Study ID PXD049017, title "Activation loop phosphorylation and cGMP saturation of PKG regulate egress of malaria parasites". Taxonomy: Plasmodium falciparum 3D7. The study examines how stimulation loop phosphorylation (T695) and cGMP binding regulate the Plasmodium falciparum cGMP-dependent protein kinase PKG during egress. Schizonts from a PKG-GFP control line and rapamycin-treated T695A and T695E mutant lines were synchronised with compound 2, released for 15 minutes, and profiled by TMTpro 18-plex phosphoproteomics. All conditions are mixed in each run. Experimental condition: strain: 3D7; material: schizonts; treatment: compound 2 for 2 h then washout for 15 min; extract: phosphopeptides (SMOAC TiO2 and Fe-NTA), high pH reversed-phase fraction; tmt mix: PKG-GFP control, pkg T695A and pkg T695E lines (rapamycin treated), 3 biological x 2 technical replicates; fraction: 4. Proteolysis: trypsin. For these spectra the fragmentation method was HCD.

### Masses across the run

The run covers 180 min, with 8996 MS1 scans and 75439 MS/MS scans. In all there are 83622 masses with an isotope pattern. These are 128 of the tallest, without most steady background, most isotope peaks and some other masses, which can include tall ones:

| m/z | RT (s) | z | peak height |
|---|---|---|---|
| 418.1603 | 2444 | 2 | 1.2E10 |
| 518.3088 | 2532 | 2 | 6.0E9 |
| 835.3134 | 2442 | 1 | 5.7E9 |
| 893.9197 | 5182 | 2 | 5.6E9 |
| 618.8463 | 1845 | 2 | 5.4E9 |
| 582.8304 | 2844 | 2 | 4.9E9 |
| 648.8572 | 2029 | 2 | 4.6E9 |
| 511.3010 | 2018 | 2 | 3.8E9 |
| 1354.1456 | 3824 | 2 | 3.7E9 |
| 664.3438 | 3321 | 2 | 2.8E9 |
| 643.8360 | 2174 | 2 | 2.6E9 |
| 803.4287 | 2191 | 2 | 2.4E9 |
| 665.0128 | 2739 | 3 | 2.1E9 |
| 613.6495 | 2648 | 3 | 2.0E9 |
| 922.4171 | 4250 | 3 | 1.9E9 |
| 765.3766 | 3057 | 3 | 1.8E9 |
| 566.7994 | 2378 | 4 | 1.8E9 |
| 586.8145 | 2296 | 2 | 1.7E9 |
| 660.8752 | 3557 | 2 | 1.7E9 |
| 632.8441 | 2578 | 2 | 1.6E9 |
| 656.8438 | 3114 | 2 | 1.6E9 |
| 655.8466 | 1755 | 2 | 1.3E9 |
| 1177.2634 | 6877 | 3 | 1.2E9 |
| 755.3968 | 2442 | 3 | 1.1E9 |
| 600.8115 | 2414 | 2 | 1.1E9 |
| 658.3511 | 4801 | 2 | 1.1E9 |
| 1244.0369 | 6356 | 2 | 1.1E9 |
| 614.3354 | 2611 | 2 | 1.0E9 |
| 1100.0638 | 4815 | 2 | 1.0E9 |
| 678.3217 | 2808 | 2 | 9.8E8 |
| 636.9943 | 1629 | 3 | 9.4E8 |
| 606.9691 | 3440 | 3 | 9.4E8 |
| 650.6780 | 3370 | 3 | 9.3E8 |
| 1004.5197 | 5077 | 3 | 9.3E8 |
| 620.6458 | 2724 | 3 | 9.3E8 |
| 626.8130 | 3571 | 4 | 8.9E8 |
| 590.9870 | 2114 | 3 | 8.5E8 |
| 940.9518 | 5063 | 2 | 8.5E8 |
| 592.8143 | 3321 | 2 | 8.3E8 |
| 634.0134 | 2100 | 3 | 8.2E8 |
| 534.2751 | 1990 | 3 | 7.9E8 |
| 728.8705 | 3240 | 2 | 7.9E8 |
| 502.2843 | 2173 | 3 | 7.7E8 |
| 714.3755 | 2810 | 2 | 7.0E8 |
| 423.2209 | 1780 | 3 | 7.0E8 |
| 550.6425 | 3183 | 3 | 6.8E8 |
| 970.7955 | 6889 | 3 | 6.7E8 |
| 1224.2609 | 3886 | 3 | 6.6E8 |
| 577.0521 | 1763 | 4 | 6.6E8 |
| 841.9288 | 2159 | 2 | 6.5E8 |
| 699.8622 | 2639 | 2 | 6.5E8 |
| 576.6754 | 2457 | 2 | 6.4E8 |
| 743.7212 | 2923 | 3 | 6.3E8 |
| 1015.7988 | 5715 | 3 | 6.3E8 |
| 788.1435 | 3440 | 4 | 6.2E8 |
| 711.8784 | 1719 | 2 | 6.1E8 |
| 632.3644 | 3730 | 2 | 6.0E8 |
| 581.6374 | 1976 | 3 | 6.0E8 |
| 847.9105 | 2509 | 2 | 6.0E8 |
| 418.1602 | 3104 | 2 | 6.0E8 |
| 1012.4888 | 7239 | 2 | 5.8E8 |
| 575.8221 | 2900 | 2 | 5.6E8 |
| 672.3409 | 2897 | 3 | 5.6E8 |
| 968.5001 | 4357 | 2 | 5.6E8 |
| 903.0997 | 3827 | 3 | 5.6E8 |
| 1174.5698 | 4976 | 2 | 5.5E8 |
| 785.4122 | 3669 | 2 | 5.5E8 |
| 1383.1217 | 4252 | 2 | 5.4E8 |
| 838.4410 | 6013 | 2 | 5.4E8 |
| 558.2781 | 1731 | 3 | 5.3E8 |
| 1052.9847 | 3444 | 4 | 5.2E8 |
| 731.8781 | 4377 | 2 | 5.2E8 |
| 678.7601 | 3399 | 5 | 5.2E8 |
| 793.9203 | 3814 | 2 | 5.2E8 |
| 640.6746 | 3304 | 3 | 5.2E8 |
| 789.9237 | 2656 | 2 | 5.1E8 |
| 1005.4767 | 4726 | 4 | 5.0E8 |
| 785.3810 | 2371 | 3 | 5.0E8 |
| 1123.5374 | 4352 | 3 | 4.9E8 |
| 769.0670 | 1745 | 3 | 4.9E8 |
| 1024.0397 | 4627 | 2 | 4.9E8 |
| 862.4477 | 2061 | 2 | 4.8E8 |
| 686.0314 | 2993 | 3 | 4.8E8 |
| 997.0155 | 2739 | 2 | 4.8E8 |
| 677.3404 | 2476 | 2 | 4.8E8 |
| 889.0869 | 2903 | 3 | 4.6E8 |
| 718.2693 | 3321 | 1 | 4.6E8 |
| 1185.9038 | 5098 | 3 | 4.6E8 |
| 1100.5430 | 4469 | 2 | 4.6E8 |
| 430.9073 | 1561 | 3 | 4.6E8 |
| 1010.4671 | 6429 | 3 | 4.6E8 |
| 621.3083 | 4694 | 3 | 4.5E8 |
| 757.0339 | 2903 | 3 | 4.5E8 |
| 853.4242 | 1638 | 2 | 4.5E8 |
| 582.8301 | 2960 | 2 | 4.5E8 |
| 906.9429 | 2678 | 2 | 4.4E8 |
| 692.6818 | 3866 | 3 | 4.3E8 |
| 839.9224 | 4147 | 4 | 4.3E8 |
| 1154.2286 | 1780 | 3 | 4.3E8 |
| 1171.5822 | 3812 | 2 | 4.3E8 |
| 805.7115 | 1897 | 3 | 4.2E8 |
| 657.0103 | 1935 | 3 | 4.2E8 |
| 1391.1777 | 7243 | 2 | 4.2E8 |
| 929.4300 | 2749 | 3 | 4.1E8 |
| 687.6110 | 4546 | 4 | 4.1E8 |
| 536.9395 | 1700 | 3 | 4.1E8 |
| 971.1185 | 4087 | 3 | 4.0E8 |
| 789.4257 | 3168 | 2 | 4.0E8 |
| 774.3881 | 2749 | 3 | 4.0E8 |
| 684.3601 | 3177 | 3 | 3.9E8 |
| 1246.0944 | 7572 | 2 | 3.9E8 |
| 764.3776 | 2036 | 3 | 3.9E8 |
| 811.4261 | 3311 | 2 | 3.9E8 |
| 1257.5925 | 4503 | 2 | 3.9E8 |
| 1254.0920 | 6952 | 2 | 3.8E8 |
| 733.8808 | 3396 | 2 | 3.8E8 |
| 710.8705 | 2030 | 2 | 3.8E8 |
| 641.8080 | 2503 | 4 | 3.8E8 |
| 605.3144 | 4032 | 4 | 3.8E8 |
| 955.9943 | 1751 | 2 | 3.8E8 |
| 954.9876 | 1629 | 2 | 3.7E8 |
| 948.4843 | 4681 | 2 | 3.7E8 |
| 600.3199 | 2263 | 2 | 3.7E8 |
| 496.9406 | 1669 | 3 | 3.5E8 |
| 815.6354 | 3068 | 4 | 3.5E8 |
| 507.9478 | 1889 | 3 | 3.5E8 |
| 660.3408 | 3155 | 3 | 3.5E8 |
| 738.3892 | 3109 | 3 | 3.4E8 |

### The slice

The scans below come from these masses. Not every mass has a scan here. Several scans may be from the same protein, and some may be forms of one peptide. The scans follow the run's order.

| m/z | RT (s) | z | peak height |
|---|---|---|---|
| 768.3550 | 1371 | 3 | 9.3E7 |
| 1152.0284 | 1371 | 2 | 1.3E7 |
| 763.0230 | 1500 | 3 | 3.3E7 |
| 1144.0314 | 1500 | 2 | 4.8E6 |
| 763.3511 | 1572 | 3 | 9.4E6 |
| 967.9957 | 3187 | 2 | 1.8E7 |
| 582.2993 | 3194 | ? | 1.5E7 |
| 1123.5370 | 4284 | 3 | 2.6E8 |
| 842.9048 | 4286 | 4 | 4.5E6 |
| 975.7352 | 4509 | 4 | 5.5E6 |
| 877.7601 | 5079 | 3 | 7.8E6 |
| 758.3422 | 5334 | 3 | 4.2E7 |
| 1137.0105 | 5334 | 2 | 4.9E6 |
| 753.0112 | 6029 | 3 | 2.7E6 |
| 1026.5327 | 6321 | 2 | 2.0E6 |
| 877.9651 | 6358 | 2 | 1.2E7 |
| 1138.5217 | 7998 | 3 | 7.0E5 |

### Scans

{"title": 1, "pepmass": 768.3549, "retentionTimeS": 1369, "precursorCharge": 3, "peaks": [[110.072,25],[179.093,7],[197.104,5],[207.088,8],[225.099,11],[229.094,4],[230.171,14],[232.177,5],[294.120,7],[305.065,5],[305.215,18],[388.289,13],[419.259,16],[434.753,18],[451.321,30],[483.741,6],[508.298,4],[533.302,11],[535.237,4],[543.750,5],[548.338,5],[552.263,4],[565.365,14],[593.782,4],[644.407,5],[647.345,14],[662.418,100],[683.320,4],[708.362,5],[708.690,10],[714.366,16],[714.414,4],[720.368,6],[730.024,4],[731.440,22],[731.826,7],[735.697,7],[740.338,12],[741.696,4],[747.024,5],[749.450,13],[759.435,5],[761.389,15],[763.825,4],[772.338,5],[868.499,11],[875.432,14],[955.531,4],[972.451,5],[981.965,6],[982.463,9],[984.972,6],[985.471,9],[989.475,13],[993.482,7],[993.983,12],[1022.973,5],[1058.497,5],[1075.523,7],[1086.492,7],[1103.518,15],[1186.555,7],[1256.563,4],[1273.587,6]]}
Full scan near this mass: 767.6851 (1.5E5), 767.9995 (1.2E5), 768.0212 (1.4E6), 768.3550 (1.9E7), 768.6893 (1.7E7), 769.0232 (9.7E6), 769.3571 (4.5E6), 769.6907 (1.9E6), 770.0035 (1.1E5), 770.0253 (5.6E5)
ID: (tmtpro)-NNNNNNNM(ox)SHS(ph)PNK(tmtpro), probability 0.90 or (tmtpro)-NNNNNNNM(ox)S(ph)HSPNK(tmtpro), probability 0.10
Protein: ADP-ribosylation factor GTPase-activating protein, putative (PF3D7_0526200.1, C0H4G3)
Ions assigned (best match):
ion	m/z
y1+	451.32
y2+	565.37
y3+	662.42
y5++	483.74
b1+	419.26
b2+	533.30
b3+	647.35
b4+	761.39
b5+	875.43
b6+	989.48
b7+	1103.52
y2-NH3+	548.34
y3-H2O+	644.41
y4-H3PO4+	731.44
y5-H3PO4+	868.50
y5-H3PO4++	434.75
y6-H3PO4+	955.53
b6-NH3+	972.45
b7-NH3+	1086.49
b8-CH4SO+	1186.56
b9-CH4SO+	1273.59
b11-H3PO4++	772.34
a7+	1075.52
prec-H3PO4+++	735.70
prec-CH4SO+++	747.02
int(SH-CO)	197.10
int(SH-H2O)	207.09
int(SH)	225.10
int(NN)	229.09
int(HS(ph))	305.07
imm H	110.07
whole tag	305.22

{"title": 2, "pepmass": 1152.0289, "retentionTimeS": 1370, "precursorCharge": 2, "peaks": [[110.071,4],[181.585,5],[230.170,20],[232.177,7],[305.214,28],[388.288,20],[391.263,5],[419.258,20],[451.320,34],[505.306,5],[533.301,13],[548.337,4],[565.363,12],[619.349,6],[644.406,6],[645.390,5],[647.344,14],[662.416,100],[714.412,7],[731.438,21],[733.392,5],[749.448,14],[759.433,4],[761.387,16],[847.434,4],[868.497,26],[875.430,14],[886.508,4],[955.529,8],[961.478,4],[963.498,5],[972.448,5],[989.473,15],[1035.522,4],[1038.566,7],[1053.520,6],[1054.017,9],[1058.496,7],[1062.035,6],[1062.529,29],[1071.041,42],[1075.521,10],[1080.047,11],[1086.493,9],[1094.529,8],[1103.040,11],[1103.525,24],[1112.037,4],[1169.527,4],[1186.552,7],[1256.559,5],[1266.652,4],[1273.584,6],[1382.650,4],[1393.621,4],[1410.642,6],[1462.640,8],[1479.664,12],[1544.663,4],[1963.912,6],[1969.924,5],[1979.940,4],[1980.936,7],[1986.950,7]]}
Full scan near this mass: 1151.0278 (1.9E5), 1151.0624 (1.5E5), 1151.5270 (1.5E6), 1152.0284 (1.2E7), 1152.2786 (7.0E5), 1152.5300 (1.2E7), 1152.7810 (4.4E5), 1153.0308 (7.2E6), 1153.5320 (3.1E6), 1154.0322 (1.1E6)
The same neutral mass as scan 1, at another charge and at about the same time. A modification may sit on another residue here, which would move the fragments between the two sites. The peaks in common include scan 1's b3+, b4+, b5+, b6+, b7+, y1+, y2+ and y3+.
ID: (tmtpro)-NNNNNNNM(ox)S(ph)HSPNK(tmtpro), probability 0.95
Protein: ADP-ribosylation factor GTPase-activating protein, putative (PF3D7_0526200.1, C0H4G3)
Ions assigned:
ion	m/z
y1+	451.32
y2+	565.36
y3+	662.42
y4+	749.45
y5+	886.51
b1+	419.26
b2+	533.30
b3+	647.34
b4+	761.39
b5+	875.43
b6+	989.47
b7+	1103.53
y2-NH3+	548.34
y3-H2O+	644.41
y3-NH3+	645.39
y4-H2O+	731.44
y5-H2O+	868.50
y6-H3PO4+	955.53
b6-NH3+	972.45
b7-NH3+	1086.49
b8-CH4SO+	1186.55
a1+	391.26
a2+	505.31
a3+	619.35
a4+	733.39
a5+	847.43
a6+	961.48
a7+	1075.52
prec-H3PO4++	1103.04
imm H	110.07
whole tag	305.21

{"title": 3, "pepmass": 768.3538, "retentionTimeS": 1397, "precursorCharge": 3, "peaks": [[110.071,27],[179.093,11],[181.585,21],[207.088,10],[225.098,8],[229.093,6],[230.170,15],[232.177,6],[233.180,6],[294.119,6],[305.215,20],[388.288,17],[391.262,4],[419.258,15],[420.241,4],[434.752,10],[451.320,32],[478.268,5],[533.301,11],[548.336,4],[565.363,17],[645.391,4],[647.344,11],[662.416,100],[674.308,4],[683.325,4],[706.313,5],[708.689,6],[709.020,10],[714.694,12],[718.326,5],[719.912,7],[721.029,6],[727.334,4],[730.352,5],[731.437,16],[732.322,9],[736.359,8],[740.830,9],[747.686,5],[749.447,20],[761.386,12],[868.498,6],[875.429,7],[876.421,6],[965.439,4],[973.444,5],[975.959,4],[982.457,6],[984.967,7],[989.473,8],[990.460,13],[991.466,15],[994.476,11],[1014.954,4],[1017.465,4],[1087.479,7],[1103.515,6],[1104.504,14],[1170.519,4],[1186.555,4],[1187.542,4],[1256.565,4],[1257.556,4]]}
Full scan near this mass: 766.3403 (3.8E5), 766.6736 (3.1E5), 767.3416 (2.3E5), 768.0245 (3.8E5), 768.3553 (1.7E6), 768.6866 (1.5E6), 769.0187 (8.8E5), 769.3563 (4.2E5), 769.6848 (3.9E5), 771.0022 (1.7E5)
The same precursor as scan 1 and at about the same time. Shared peaks include scan 1's b3+, b4+, b5+, b6+, b7+, y1+, y2+ and y3+.
ID: (tmtpro)-NNNNNNNM(ox)SHS(ph)PNK(tmtpro), probability 0.75 or (tmtpro)-NNNNNNNM(ox)S(ph)HSPNK(tmtpro), probability 0.25
Protein: ADP-ribosylation factor GTPase-activating protein, putative (PF3D7_0526200.1, C0H4G3)
Ions assigned (best match):
ion	m/z
y1+	451.32
y2+	565.36
y3+	662.42
b1+	419.26
b2+	533.30
b3+	647.34
b4+	761.39
b5+	875.43
b6+	989.47
b7+	1103.52
y2-NH3+	548.34
y3-NH3+	645.39
y4-H3PO4+	731.44
y5-H3PO4+	868.50
y5-H3PO4++	434.75
y6-H3PO4++	478.27
b8-CH4SO+	1186.56
a1+	391.26
int(SH-H2O)	207.09
int(SH)	225.10
int(NN)	229.09
imm H	110.07
whole tag	305.22

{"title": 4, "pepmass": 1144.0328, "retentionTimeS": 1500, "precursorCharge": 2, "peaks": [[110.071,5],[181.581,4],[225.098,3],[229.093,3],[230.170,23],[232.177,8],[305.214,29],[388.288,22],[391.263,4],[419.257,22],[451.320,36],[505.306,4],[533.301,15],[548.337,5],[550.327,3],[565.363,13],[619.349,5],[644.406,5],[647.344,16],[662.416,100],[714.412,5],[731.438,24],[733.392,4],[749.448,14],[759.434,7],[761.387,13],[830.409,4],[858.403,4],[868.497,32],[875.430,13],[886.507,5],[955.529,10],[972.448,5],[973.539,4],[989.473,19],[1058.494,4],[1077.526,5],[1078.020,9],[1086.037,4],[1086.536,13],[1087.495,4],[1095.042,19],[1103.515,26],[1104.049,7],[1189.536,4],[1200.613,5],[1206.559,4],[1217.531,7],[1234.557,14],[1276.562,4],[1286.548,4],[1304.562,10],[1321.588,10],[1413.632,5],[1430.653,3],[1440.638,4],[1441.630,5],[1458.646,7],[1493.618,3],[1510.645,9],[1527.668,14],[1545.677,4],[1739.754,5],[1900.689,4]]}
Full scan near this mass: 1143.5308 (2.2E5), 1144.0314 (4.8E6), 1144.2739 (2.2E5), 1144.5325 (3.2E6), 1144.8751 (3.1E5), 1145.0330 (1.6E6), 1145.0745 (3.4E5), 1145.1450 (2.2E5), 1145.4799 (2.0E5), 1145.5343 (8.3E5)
Against scan 1, this peptide measures about 15.99 Da lighter. The peaks in common include that scan's b3+, b4+, b5+, b6+, b7+, y1+, y2+ and y3+.
ID: (tmtpro)-NNNNNNNMSHS(ph)PNK(tmtpro), probability 0.99
Protein: ADP-ribosylation factor GTPase-activating protein, putative (PF3D7_0526200.1, C0H4G3)
Ions assigned:
ion	m/z
y1+	451.32
y2+	565.36
y3+	662.42
b1+	419.26
b2+	533.30
b3+	647.34
b4+	761.39
b5+	875.43
b6+	989.47
b7+	1103.52
b8+	1234.56
b9+	1321.59
b10+	1458.65
y2-NH3+	548.34
y3-H2O+	644.41
y4-H3PO4+	731.44
y5-H3PO4+	868.50
y6-H3PO4+	955.53
y8-H3PO4+	1200.61
b5-NH3+	858.40
b6-NH3+	972.45
b8-NH3+	1217.53
b9-NH3+	1304.56
b10-H2O+	1440.64
b10-NH3+	1441.63
b11-H3PO4+	1527.67
a1+	391.26
a2+	505.31
a3+	619.35
a4+	733.39
a8+	1206.56
a10+	1430.65
prec-H3PO4++	1095.04
int(SH)	225.10
int(NN)	229.09
imm H	110.07
whole tag	305.21

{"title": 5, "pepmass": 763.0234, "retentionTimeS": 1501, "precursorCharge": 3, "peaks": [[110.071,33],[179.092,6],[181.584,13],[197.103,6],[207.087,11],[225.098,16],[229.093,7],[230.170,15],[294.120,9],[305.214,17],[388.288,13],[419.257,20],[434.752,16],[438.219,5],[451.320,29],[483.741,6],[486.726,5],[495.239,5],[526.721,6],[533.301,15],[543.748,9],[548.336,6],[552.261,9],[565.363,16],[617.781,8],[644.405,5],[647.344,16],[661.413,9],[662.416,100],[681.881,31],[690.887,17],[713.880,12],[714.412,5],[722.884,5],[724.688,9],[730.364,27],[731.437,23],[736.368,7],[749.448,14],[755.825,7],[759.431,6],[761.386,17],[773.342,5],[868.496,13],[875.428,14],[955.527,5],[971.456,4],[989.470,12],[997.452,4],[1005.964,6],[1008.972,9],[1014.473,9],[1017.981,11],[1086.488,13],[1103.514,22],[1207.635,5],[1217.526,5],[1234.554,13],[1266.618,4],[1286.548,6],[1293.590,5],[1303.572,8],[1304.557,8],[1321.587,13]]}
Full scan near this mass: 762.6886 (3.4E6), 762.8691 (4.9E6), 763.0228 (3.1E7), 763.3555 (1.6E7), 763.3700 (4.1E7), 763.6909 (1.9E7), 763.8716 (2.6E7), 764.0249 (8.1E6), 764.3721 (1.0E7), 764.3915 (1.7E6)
The same neutral mass as scan 4, in a different charge state and at about the same time. Shared peaks include scan 4's b5+, b6+, b7+, b8+, b9+, y1+, y2+ and y3+.
ID: (tmtpro)-NNNNNNNMSHS(ph)PNK(tmtpro), probability 0.99
Protein: ADP-ribosylation factor GTPase-activating protein, putative (PF3D7_0526200.1, C0H4G3)
Ions assigned:
ion	m/z
y1+	451.32
y2+	565.36
y3+	662.42
y5++	483.74
b1+	419.26
b2+	533.30
b3+	647.34
b4+	761.39
b5+	875.43
b6+	989.47
b7+	1103.51
b8+	1234.55
b9+	1321.59
y2-NH3+	548.34
y3-H2O+	644.41
y4-H3PO4+	731.44
y5-H3PO4+	868.50
y5-H3PO4++	434.75
y6-H3PO4+	955.53
b6-H2O+	971.46
b7-NH3+	1086.49
b8-NH3+	1217.53
b9-H2O+	1303.57
b9-NH3+	1304.56
a9+	1293.59
prec-H3PO4+++	730.36
int(SH-CO)	197.10
int(SH-H2O)	207.09
int(SH)	225.10
int(NN)	229.09
imm H	110.07
whole tag	305.21

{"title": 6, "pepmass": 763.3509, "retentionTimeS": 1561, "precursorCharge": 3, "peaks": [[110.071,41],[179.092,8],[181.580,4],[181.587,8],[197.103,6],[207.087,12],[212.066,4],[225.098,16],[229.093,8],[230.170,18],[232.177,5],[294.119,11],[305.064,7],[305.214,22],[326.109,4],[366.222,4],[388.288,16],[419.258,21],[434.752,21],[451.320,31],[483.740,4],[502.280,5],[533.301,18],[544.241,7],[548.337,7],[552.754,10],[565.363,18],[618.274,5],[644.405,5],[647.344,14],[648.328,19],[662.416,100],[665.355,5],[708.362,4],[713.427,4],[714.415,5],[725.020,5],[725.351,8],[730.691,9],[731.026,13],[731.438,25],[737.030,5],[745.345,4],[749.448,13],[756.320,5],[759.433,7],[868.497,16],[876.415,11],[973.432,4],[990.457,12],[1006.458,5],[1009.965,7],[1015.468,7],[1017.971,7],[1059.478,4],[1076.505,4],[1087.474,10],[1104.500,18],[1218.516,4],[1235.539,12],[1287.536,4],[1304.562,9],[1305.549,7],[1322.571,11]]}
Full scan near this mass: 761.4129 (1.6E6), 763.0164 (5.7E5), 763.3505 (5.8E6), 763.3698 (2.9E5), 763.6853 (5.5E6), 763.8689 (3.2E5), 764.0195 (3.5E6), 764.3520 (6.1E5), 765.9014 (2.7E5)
ID: (tmtpro)-NNN(deam)NNNNMS(ph)HSPNK(tmtpro), probability 0.45 or (tmtpro)-NNNN(deam)NNNMS(ph)HSPNK(tmtpro), probability 0.20 or (tmtpro)-NNNNN(deam)NNMS(ph)HSPNK(tmtpro), probability 0.10
Protein: ADP-ribosylation factor GTPase-activating protein, putative (PF3D7_0526200.1, C0H4G3), if the peptide is right
Ions assigned (best match):
ion	m/z
y1+	451.32
y2+	565.36
y3+	662.42
y4+	749.45
b1+	419.26
b2+	533.30
b3+	648.33
b5+	876.42
b6+	990.46
b7+	1104.50
b8+	1235.54
y2-NH3+	548.34
y3-H2O+	644.41
y4-H2O+	731.44
y4-H2O++	366.22
y5-H2O+	868.50
y5-H2O++	434.75
b4-NH3+	745.35
b6-NH3+	973.43
b7-NH3+	1087.47
b8-NH3+	1218.52
b9-H3PO4+	1304.56
a7+	1076.51
prec-H3PO4+++	730.69
int(HS-CO)	197.10
int(HS-H2O)	207.09
int(HS)	225.10
int(NN)	229.09
int(S(ph)H)	305.06
imm H	110.07
whole tag	305.21
prec-H3PO4+++ isotope	731.03

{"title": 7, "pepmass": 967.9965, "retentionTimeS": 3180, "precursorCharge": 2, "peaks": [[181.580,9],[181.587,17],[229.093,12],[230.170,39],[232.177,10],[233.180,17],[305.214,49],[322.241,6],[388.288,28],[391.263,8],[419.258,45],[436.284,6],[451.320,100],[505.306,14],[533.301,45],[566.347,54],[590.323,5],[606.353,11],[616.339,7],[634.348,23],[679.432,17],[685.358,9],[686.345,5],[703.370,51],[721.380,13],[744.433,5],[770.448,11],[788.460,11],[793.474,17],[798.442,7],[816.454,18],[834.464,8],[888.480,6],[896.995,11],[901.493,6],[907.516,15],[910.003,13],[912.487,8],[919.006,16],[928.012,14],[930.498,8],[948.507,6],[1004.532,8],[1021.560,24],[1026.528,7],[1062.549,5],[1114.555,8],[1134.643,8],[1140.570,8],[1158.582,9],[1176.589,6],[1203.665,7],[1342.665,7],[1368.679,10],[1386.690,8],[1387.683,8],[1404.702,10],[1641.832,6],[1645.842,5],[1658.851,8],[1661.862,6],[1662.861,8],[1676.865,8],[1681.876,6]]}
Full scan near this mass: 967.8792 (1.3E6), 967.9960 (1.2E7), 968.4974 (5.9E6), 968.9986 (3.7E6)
ID: (tmtpro)-NNTS(ph)INNNIDK(tmtpro), probability 0.99
Protein: ADP-ribosylation factor GTPase-activating protein, putative (PF3D7_0526200.1, C0H4G3)
Ions assigned:
ion	m/z
y1+	451.32
y2+	566.35
y3+	679.43
y4+	793.47
y5+	907.52
y6+	1021.56
y7+	1134.64
b1+	419.26
b2+	533.30
b3+	634.35
y6-NH3+	1004.53
y8-H3PO4+	1203.67
b3-H2O+	616.34
b4-H3PO4+	703.37
b5-H3PO4+	816.45
b6-H3PO4+	930.50
b8-H3PO4+	1158.58
b10-H3PO4+	1386.69
a1+	391.26
a2+	505.31
a3+	606.35
prec-H3PO4++	919.01
int(NN)	229.09
whole tag	305.21
b10-H3PO4+ isotope	1387.68

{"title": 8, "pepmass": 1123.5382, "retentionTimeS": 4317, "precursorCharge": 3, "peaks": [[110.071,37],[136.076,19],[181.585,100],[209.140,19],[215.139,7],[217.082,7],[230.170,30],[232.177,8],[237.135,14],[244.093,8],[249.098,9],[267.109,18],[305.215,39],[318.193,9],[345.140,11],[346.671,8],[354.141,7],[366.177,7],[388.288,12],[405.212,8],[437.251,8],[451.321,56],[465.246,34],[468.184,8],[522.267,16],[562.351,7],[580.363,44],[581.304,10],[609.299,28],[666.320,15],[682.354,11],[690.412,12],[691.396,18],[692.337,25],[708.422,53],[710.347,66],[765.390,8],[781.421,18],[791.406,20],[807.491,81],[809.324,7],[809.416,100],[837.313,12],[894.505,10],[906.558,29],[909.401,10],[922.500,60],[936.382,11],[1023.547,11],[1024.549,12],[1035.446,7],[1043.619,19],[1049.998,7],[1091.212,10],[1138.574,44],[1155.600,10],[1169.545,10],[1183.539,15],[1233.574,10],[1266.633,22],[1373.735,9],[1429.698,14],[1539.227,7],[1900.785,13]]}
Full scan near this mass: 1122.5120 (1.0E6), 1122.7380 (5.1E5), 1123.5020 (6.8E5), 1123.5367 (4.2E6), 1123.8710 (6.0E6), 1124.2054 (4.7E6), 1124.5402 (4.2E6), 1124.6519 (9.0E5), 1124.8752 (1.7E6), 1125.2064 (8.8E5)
ID: (tmtpro)-C(cam)GSTVITDQYVS(ph)GQDNSEHVVQEK(tmtpro), probability 0.90 or (tmtpro)-C(cam)GSTVITDQYVSGQDNS(ph)EHVVQEK(tmtpro), probability 0.05
Protein: DNA/RNA-binding protein ALBA1 (ALBA1, Q8IAX8)
Ions assigned (best match):
ion	m/z
y1+	451.32
y2+	580.36
y3+	708.42
y4+	807.49
y5+	906.56
y6+	1043.62
y9+	1373.74
b1+	465.25
b2+	522.27
b3+	609.30
b4+	710.35
b5+	809.42
b6+	922.50
b7+	1023.55
b8+	1138.57
b9+	1266.63
b10+	1429.70
y2-H2O+	562.35
y3-H2O+	690.41
y3-NH3+	691.40
b4-H2O+	692.34
b5-H2O+	791.41
a1+	437.25
a3+	581.30
a4+	682.35
a5+	781.42
a6+	894.51
int(HV-CO)	209.14
int(IT)	215.14
int(TD)	217.08
int(HV)	237.14
int(DQ)	244.09
int(EH-H2O)	249.10
int(EH)	267.11
int(TDQ)	345.14
int(SEH)	354.14
int(EHV)	366.18
int(NSEH)	468.18
imm H	110.07
imm Y	136.08
whole tag	305.22
b7+ isotope	1024.55

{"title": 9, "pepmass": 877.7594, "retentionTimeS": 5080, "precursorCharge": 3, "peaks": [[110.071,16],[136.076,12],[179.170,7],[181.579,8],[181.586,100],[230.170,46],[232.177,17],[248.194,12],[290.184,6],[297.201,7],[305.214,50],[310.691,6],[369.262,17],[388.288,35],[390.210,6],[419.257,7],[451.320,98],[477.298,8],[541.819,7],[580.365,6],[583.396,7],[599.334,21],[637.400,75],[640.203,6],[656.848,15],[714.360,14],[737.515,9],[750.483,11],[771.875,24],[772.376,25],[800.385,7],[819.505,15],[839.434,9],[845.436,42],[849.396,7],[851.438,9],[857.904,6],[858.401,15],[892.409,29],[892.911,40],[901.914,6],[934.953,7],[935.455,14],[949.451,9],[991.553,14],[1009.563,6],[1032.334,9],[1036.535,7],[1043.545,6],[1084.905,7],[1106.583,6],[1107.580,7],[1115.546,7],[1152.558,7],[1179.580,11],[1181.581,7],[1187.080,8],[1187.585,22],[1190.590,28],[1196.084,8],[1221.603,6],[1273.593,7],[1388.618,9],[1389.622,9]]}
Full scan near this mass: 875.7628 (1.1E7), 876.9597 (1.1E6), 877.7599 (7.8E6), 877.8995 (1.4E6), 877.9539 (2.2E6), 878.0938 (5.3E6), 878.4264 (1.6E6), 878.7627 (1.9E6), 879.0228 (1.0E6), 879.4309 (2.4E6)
ID: (tmtpro)-K(tmtpro)SEEDDDDGDS(ph)IWK(tmtpro), probability 0.99
Protein: DNA replication licensing factor MCM6 (PF3D7_1355100, Q8IDF0)
Ions assigned:
ion	m/z
y1+	451.32
y2+	637.40
y3+	750.48
b1+	737.52
b1++	369.26
b3++	477.30
b4++	541.82
b5++	599.33
b6++	656.85
b7++	714.36
b8++	771.88
b9++	800.39
b10++	857.90
y2-NH3++	310.69
y4-H3PO4+	819.51
y6-H3PO4+	991.55
y7-H3PO4+	1106.58
y8-H3PO4+	1221.60
b11-H3PO4++	892.41
whole tag	305.21
b8++ isotope	772.38
b11-H3PO4++ isotope	892.91
y7-H3PO4+ isotope	1107.58

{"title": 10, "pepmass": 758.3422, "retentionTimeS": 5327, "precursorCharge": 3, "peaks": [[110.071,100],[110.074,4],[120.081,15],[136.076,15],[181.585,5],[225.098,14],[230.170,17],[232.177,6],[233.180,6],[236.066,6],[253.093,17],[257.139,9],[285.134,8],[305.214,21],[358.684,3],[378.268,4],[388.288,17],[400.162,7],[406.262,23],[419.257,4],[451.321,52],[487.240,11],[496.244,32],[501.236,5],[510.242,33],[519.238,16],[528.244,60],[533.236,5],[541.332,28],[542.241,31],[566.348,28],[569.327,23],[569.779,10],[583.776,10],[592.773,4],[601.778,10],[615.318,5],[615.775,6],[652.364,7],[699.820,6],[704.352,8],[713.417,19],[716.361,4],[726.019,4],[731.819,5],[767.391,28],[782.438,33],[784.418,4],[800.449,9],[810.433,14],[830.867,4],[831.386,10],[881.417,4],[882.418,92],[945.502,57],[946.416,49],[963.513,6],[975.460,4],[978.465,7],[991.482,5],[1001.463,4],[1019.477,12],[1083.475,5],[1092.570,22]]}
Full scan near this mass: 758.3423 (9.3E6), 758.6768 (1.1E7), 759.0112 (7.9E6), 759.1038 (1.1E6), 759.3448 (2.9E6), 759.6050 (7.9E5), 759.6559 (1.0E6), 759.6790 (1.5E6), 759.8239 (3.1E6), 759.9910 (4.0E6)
ID: (tmtpro)-TYM(ox)DDHFYS(ph)FDK(tmtpro), probability 0.99
Protein: ADP-ribosylation factor GTPase-activating protein, putative (PF3D7_0526200.1, C0H4G3)
Ions assigned:
ion	m/z
y1+	451.32
y2+	566.35
y3+	713.42
b1+	406.26
b2+	569.33
b3+	716.36
b4+	831.39
b5+	946.42
b6+	1083.48
b6++	542.24
b7++	615.78
y4-H3PO4+	782.44
y5-H3PO4+	945.50
y6-H3PO4+	1092.57
y7-H3PO4++	615.32
b3-CH4SO+	652.36
b4-CH4SO+	767.39
b5-CH4SO+	882.42
b6-CH4SO+	1019.48
b6-H2O++	533.24
b9-H3PO4++	731.82
a1+	378.27
a2+	541.33
int(DH-CO)	225.10
int(DH)	253.09
int(HF-CO)	257.14
int(HF)	285.13
int(DHF)	400.16
imm H	110.07
imm F	120.08
imm Y	136.08
whole tag	305.21

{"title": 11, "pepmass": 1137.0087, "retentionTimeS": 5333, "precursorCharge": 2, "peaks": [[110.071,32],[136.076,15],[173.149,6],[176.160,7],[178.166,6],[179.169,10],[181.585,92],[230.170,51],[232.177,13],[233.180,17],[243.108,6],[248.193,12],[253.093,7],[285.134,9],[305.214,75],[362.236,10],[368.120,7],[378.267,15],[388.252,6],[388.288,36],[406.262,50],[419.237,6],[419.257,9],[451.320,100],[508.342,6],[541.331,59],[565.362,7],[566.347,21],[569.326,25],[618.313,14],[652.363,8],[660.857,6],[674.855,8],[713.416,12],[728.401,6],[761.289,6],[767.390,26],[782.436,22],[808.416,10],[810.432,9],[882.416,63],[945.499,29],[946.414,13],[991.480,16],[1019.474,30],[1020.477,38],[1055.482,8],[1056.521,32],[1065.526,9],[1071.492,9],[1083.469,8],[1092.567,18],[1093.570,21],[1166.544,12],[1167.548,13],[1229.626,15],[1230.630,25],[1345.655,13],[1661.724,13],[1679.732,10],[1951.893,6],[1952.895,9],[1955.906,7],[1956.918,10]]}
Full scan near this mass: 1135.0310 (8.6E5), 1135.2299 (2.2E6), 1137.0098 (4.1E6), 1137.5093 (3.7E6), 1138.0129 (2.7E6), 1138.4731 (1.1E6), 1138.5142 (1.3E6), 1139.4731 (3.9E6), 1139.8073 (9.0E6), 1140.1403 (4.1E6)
Same neutral mass as scan 10, at another charge and at about the same time. The peaks in common include scan 10's b1+, b2+, b5+, b6+, y1+, y2+ and y3+.
ID: (tmtpro)-TYM(ox)DDHFYS(ph)FDK(tmtpro), probability 0.99
Protein: ADP-ribosylation factor GTPase-activating protein, putative (PF3D7_0526200.1, C0H4G3)
Ions assigned:
ion	m/z
y1+	451.32
y2+	566.35
y3+	713.42
b1+	406.26
b2+	569.33
b5+	946.41
b6+	1083.47
y4-H3PO4+	782.44
y5-H3PO4+	945.50
y6-H3PO4+	1092.57
y7-H3PO4+	1229.63
b3-CH4SO+	652.36
b4-CH4SO+	767.39
b5-CH4SO+	882.42
b6-CH4SO+	1019.47
b7-CH4SO+	1166.54
a1+	378.27
a2+	541.33
a6+	1055.48
int(DDH)	368.12
imm H	110.07
imm Y	136.08
whole tag	305.21
b6-CH4SO+ isotope	1020.48
y6-H3PO4+ isotope	1093.57
b7-CH4SO+ isotope	1167.55

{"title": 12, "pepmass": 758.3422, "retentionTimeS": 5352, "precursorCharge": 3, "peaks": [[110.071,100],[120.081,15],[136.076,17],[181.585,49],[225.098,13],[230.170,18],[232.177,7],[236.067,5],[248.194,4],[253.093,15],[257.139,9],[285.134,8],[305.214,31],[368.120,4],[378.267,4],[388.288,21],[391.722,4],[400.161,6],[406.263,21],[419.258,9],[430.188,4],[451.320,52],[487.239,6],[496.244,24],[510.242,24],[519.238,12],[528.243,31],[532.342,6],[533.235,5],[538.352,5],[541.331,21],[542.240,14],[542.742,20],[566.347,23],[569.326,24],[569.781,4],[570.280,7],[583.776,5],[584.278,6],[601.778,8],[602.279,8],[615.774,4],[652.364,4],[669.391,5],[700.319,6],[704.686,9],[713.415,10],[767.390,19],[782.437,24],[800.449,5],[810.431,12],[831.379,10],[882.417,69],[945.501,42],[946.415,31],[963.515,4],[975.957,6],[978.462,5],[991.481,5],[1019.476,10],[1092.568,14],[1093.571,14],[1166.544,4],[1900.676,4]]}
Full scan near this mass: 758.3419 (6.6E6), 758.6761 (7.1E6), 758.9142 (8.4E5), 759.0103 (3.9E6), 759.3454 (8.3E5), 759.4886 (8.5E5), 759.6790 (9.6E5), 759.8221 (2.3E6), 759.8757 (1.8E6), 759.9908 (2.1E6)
Same precursor as scan 10 and at about the same time. Recurring here: scan 10's b1+, b2+, b5+, b6++, b7++, y1+, y2+ and y3+.
ID: (tmtpro)-TYM(ox)DDHFYS(ph)FDK(tmtpro), probability 0.99
Protein: ADP-ribosylation factor GTPase-activating protein, putative (PF3D7_0526200.1, C0H4G3)
Ions assigned:
ion	m/z
y1+	451.32
y2+	566.35
y3+	713.42
b1+	406.26
b2+	569.33
b5+	946.42
b6++	542.24
b7++	615.77
y4-H3PO4+	782.44
y4-H3PO4++	391.72
y5-H3PO4+	945.50
y6-H3PO4+	1092.57
b3-CH4SO+	652.36
b4-CH4SO+	767.39
b5-CH4SO+	882.42
b6-CH4SO+	1019.48
b6-H2O++	533.24
b7-CH4SO+	1166.54
a1+	378.27
a2+	541.33
int(DH-CO)	225.10
int(DH)	253.09
int(HF-CO)	257.14
int(HF)	285.13
int(DDH)	368.12
int(DHF)	400.16
imm H	110.07
imm F	120.08
imm Y	136.08
whole tag	305.21
y6-H3PO4+ isotope	1093.57

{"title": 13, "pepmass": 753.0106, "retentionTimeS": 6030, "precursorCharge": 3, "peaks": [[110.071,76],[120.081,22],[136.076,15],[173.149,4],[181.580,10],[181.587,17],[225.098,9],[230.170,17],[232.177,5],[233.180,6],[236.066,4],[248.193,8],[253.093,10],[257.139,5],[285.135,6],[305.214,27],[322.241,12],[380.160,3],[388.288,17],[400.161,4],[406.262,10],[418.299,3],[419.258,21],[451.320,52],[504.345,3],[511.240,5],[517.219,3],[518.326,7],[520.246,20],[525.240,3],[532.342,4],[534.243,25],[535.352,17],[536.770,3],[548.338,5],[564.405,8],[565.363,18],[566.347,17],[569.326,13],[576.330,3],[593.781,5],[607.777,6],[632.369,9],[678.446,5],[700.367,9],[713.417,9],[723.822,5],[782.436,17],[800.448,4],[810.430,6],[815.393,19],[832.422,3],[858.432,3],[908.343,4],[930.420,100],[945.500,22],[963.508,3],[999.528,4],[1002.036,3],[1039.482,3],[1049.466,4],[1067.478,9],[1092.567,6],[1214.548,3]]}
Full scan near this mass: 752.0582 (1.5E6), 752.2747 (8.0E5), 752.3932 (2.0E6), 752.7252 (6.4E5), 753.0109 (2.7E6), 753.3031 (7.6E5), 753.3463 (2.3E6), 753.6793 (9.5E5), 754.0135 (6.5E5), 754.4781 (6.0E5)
Relative to scan 11, the neutral mass is about 15.99 Da lighter. The peaks in common include that scan's b1+, b2+, y1+, y2+ and y3+. Moved by the same mass: that scan's b5+ to 930.42, b6+ to 1067.48.
ID: (tmtpro)-TYMDDHFYS(ph)FDK(tmtpro), probability 0.99
Protein: ADP-ribosylation factor GTPase-activating protein, putative (PF3D7_0526200.1, C0H4G3)
Ions assigned:
ion	m/z
y1+	451.32
y2+	566.35
y3+	713.42
b1+	406.26
b2+	569.33
b3+	700.37
b4+	815.39
b5+	930.42
b6+	1067.48
b6++	534.24
b7+	1214.55
b7++	607.78
y2-H2O+	548.34
y4-H3PO4+	782.44
y5-H3PO4+	945.50
y6-H3PO4+	1092.57
b6-H2O+	1049.47
b6-H2O++	525.24
b9-H3PO4++	723.82
a6+	1039.48
int(DH-CO)	225.10
int(DH)	253.09
int(HF-CO)	257.14
int(HF)	285.14
int(DHF)	400.16
imm H	110.07
imm F	120.08
imm Y	136.08
whole tag	305.21

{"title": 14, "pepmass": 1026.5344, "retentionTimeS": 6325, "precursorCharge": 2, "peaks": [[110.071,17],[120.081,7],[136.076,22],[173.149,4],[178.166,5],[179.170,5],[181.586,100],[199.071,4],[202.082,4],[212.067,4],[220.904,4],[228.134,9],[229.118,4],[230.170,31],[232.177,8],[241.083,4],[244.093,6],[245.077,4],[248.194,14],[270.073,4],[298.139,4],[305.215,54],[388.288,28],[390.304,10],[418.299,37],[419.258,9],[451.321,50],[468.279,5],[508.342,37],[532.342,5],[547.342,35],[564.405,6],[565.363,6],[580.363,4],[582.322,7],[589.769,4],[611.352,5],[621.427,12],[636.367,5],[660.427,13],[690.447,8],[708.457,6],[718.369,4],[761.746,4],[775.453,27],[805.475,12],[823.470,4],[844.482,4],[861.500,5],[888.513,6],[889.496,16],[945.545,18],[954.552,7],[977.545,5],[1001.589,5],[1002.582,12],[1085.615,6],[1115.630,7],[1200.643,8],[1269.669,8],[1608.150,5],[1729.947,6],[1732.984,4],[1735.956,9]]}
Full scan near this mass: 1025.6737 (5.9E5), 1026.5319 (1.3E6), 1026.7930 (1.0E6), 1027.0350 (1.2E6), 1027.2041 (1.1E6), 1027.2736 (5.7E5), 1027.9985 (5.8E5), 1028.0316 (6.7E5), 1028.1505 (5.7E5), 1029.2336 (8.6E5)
ID: (tmtpro)-IEIDNLM(ox)DS(ph)IGK(tmtpro), probability 0.99
Protein: ADP-ribosylation factor GTPase-activating protein, putative (PF3D7_0526200.1, C0H4G3)
Ions assigned:
ion	m/z
y1+	451.32
y2+	508.34
y3+	621.43
b1+	418.30
b2+	547.34
b3+	660.43
b4+	775.45
b5+	889.50
b6+	1002.58
y4-H3PO4+	690.45
y5-H3PO4+	805.48
b7-CH4SO+	1085.62
b8-CH4SO+	1200.64
a1+	390.30
a5+	861.50
prec-H3PO4++	977.55
whole tag	305.22

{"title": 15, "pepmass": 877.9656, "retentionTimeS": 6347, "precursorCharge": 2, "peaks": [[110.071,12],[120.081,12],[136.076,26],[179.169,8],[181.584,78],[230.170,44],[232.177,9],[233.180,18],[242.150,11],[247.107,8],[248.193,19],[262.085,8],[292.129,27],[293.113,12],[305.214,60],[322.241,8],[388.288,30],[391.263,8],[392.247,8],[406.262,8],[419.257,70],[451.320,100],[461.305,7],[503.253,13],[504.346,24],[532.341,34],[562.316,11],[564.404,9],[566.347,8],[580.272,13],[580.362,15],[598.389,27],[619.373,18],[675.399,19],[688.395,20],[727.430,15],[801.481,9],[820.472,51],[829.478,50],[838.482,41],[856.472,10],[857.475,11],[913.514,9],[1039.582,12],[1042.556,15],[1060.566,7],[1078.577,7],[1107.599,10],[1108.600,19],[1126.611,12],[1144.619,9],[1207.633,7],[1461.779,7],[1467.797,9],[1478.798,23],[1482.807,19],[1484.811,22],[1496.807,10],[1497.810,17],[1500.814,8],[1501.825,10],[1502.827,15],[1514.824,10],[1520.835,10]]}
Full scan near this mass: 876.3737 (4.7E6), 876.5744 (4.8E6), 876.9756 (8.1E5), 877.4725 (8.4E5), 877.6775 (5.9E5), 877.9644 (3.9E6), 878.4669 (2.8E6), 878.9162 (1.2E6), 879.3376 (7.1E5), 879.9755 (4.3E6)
ID: (tmtpro)-NLSS(ph)LEEFK(tmtpro), probability 0.98
Protein: ADP-ribosylation factor GTPase-activating protein, putative (PF3D7_0526200.1, C0H4G3)
Ions assigned:
ion	m/z
y1+	451.32
y2+	598.39
y3+	727.43
y4+	856.47
b1+	419.26
b2+	532.34
b3+	619.37
b4-H3PO4+	688.40
b5-H3PO4+	801.48
a1+	391.26
a2+	504.35
imm F	120.08
whole tag	305.21
y4+ isotope	857.48

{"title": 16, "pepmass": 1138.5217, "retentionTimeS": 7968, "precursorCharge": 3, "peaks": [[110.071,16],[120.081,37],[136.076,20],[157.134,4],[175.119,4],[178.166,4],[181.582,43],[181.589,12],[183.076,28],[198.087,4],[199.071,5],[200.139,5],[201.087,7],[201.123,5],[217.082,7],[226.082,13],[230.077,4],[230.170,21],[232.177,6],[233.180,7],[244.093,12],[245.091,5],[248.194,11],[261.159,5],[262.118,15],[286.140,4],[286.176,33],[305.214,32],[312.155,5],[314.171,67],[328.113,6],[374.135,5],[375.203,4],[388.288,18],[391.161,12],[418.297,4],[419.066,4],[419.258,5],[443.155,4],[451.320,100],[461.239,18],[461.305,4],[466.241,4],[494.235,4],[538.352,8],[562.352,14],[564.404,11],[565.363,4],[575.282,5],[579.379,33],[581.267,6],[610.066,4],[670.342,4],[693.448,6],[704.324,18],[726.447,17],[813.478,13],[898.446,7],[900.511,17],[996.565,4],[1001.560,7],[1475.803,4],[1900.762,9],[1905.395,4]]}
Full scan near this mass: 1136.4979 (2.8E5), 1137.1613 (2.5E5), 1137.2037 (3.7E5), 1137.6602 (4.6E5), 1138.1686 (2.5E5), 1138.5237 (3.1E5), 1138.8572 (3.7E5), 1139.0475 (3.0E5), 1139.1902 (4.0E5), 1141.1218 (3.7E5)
ID: (ac)-SAIFNESELS(ph)GLDAHSAFGNNETSSFQK(tmtpro), probability 0.35 or (ac)-SAIFNESELSGLDAHS(ph)AFGNNETSSFQK(tmtpro), probability 0.35 or (ac)-SAIFNES(ph)ELSGLDAHSAFGNNETSSFQK(tmtpro), probability 0.15
Protein: DNA replication licensing factor MCM6 (PF3D7_1355100, Q8IDF0)
Ions assigned (best match):
ion	m/z
y1+	451.32
y2+	579.38
y3+	726.45
y4+	813.48
y5+	900.51
y6+	1001.56
b2+	201.09
b3+	314.17
b4+	461.24
b5+	575.28
b6+	704.32
y2-NH3+	562.35
b2-H2O+	183.08
a3+	286.18
int(ES-H2O)	199.07
int(ES)	217.08
int(NE-H2O)	226.08
int(NE)	244.09
int(IF)	261.16
int(FN)	262.12
int(GLD)	286.14
int(IFN)	375.20
int(FNE)	391.16
imm H	110.07
imm F	120.08
whole tag	305.21

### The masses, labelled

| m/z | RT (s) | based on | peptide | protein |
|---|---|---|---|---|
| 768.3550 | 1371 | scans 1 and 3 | (tmtpro)-NNNNNNNM(ox)SHS(ph)PNK(tmtpro) (site uncertain) | ADP-ribosylation factor GTPase-activating protein, putative (C0H4G3) |
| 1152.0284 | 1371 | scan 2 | (tmtpro)-NNNNNNNM(ox)S(ph)HSPNK(tmtpro) | ADP-ribosylation factor GTPase-activating protein, putative (C0H4G3) |
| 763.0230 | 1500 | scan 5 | (tmtpro)-NNNNNNNMSHS(ph)PNK(tmtpro) | ADP-ribosylation factor GTPase-activating protein, putative (C0H4G3) |
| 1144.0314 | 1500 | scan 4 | (tmtpro)-NNNNNNNMSHS(ph)PNK(tmtpro) | ADP-ribosylation factor GTPase-activating protein, putative (C0H4G3) |
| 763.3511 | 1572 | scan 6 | (tmtpro)-NNN(deam)NNNNMS(ph)HSPNK(tmtpro) (only a guess) | ADP-ribosylation factor GTPase-activating protein, putative (C0H4G3), if the peptide is right |
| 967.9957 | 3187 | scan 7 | (tmtpro)-NNTS(ph)INNNIDK(tmtpro) | ADP-ribosylation factor GTPase-activating protein, putative (C0H4G3) |
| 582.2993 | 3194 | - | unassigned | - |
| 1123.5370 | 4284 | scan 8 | (tmtpro)-C(cam)GSTVITDQYVS(ph)GQDNSEHVVQEK(tmtpro) (site uncertain) | ALBA1 |
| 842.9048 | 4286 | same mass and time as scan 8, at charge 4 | (tmtpro)-C(cam)GSTVITDQYVS(ph)GQDNSEHVVQEK(tmtpro) (site uncertain) | ALBA1 |
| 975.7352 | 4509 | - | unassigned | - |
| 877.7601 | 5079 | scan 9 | (tmtpro)-K(tmtpro)SEEDDDDGDS(ph)IWK(tmtpro) | DNA replication licensing factor MCM6 (Q8IDF0) |
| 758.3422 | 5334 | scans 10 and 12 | (tmtpro)-TYM(ox)DDHFYS(ph)FDK(tmtpro) | ADP-ribosylation factor GTPase-activating protein, putative (C0H4G3) |
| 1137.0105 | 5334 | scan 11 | (tmtpro)-TYM(ox)DDHFYS(ph)FDK(tmtpro) | ADP-ribosylation factor GTPase-activating protein, putative (C0H4G3) |
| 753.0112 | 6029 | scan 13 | (tmtpro)-TYMDDHFYS(ph)FDK(tmtpro) | ADP-ribosylation factor GTPase-activating protein, putative (C0H4G3) |
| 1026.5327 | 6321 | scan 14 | (tmtpro)-IEIDNLM(ox)DS(ph)IGK(tmtpro) | ADP-ribosylation factor GTPase-activating protein, putative (C0H4G3) |
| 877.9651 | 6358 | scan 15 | (tmtpro)-NLSS(ph)LEEFK(tmtpro) | ADP-ribosylation factor GTPase-activating protein, putative (C0H4G3) |
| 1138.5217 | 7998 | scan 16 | (ac)-SAIFNESELS(ph)GLDAHSAFGNNETSSFQK(tmtpro) (site uncertain) | DNA replication licensing factor MCM6 (Q8IDF0) |

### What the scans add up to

- Scans 1, 2, 3, 4, 5, 7, 10, 11, 12, 13, 14 and 15: 5 peptides of ADP-ribosylation factor GTPase-activating protein, putative (PF3D7_0526200.1, C0H4G3). These scans cover residues 171-182, 219-230, 269-279, 351-359 and 369-382 of its 506 residues. Scan 6 may belong here too.
- Scans 9 and 16: 2 peptides of DNA replication licensing factor MCM6 (PF3D7_1355100, Q8IDF0). These scans cover residues 2-29 and 85-98 of its 929 residues.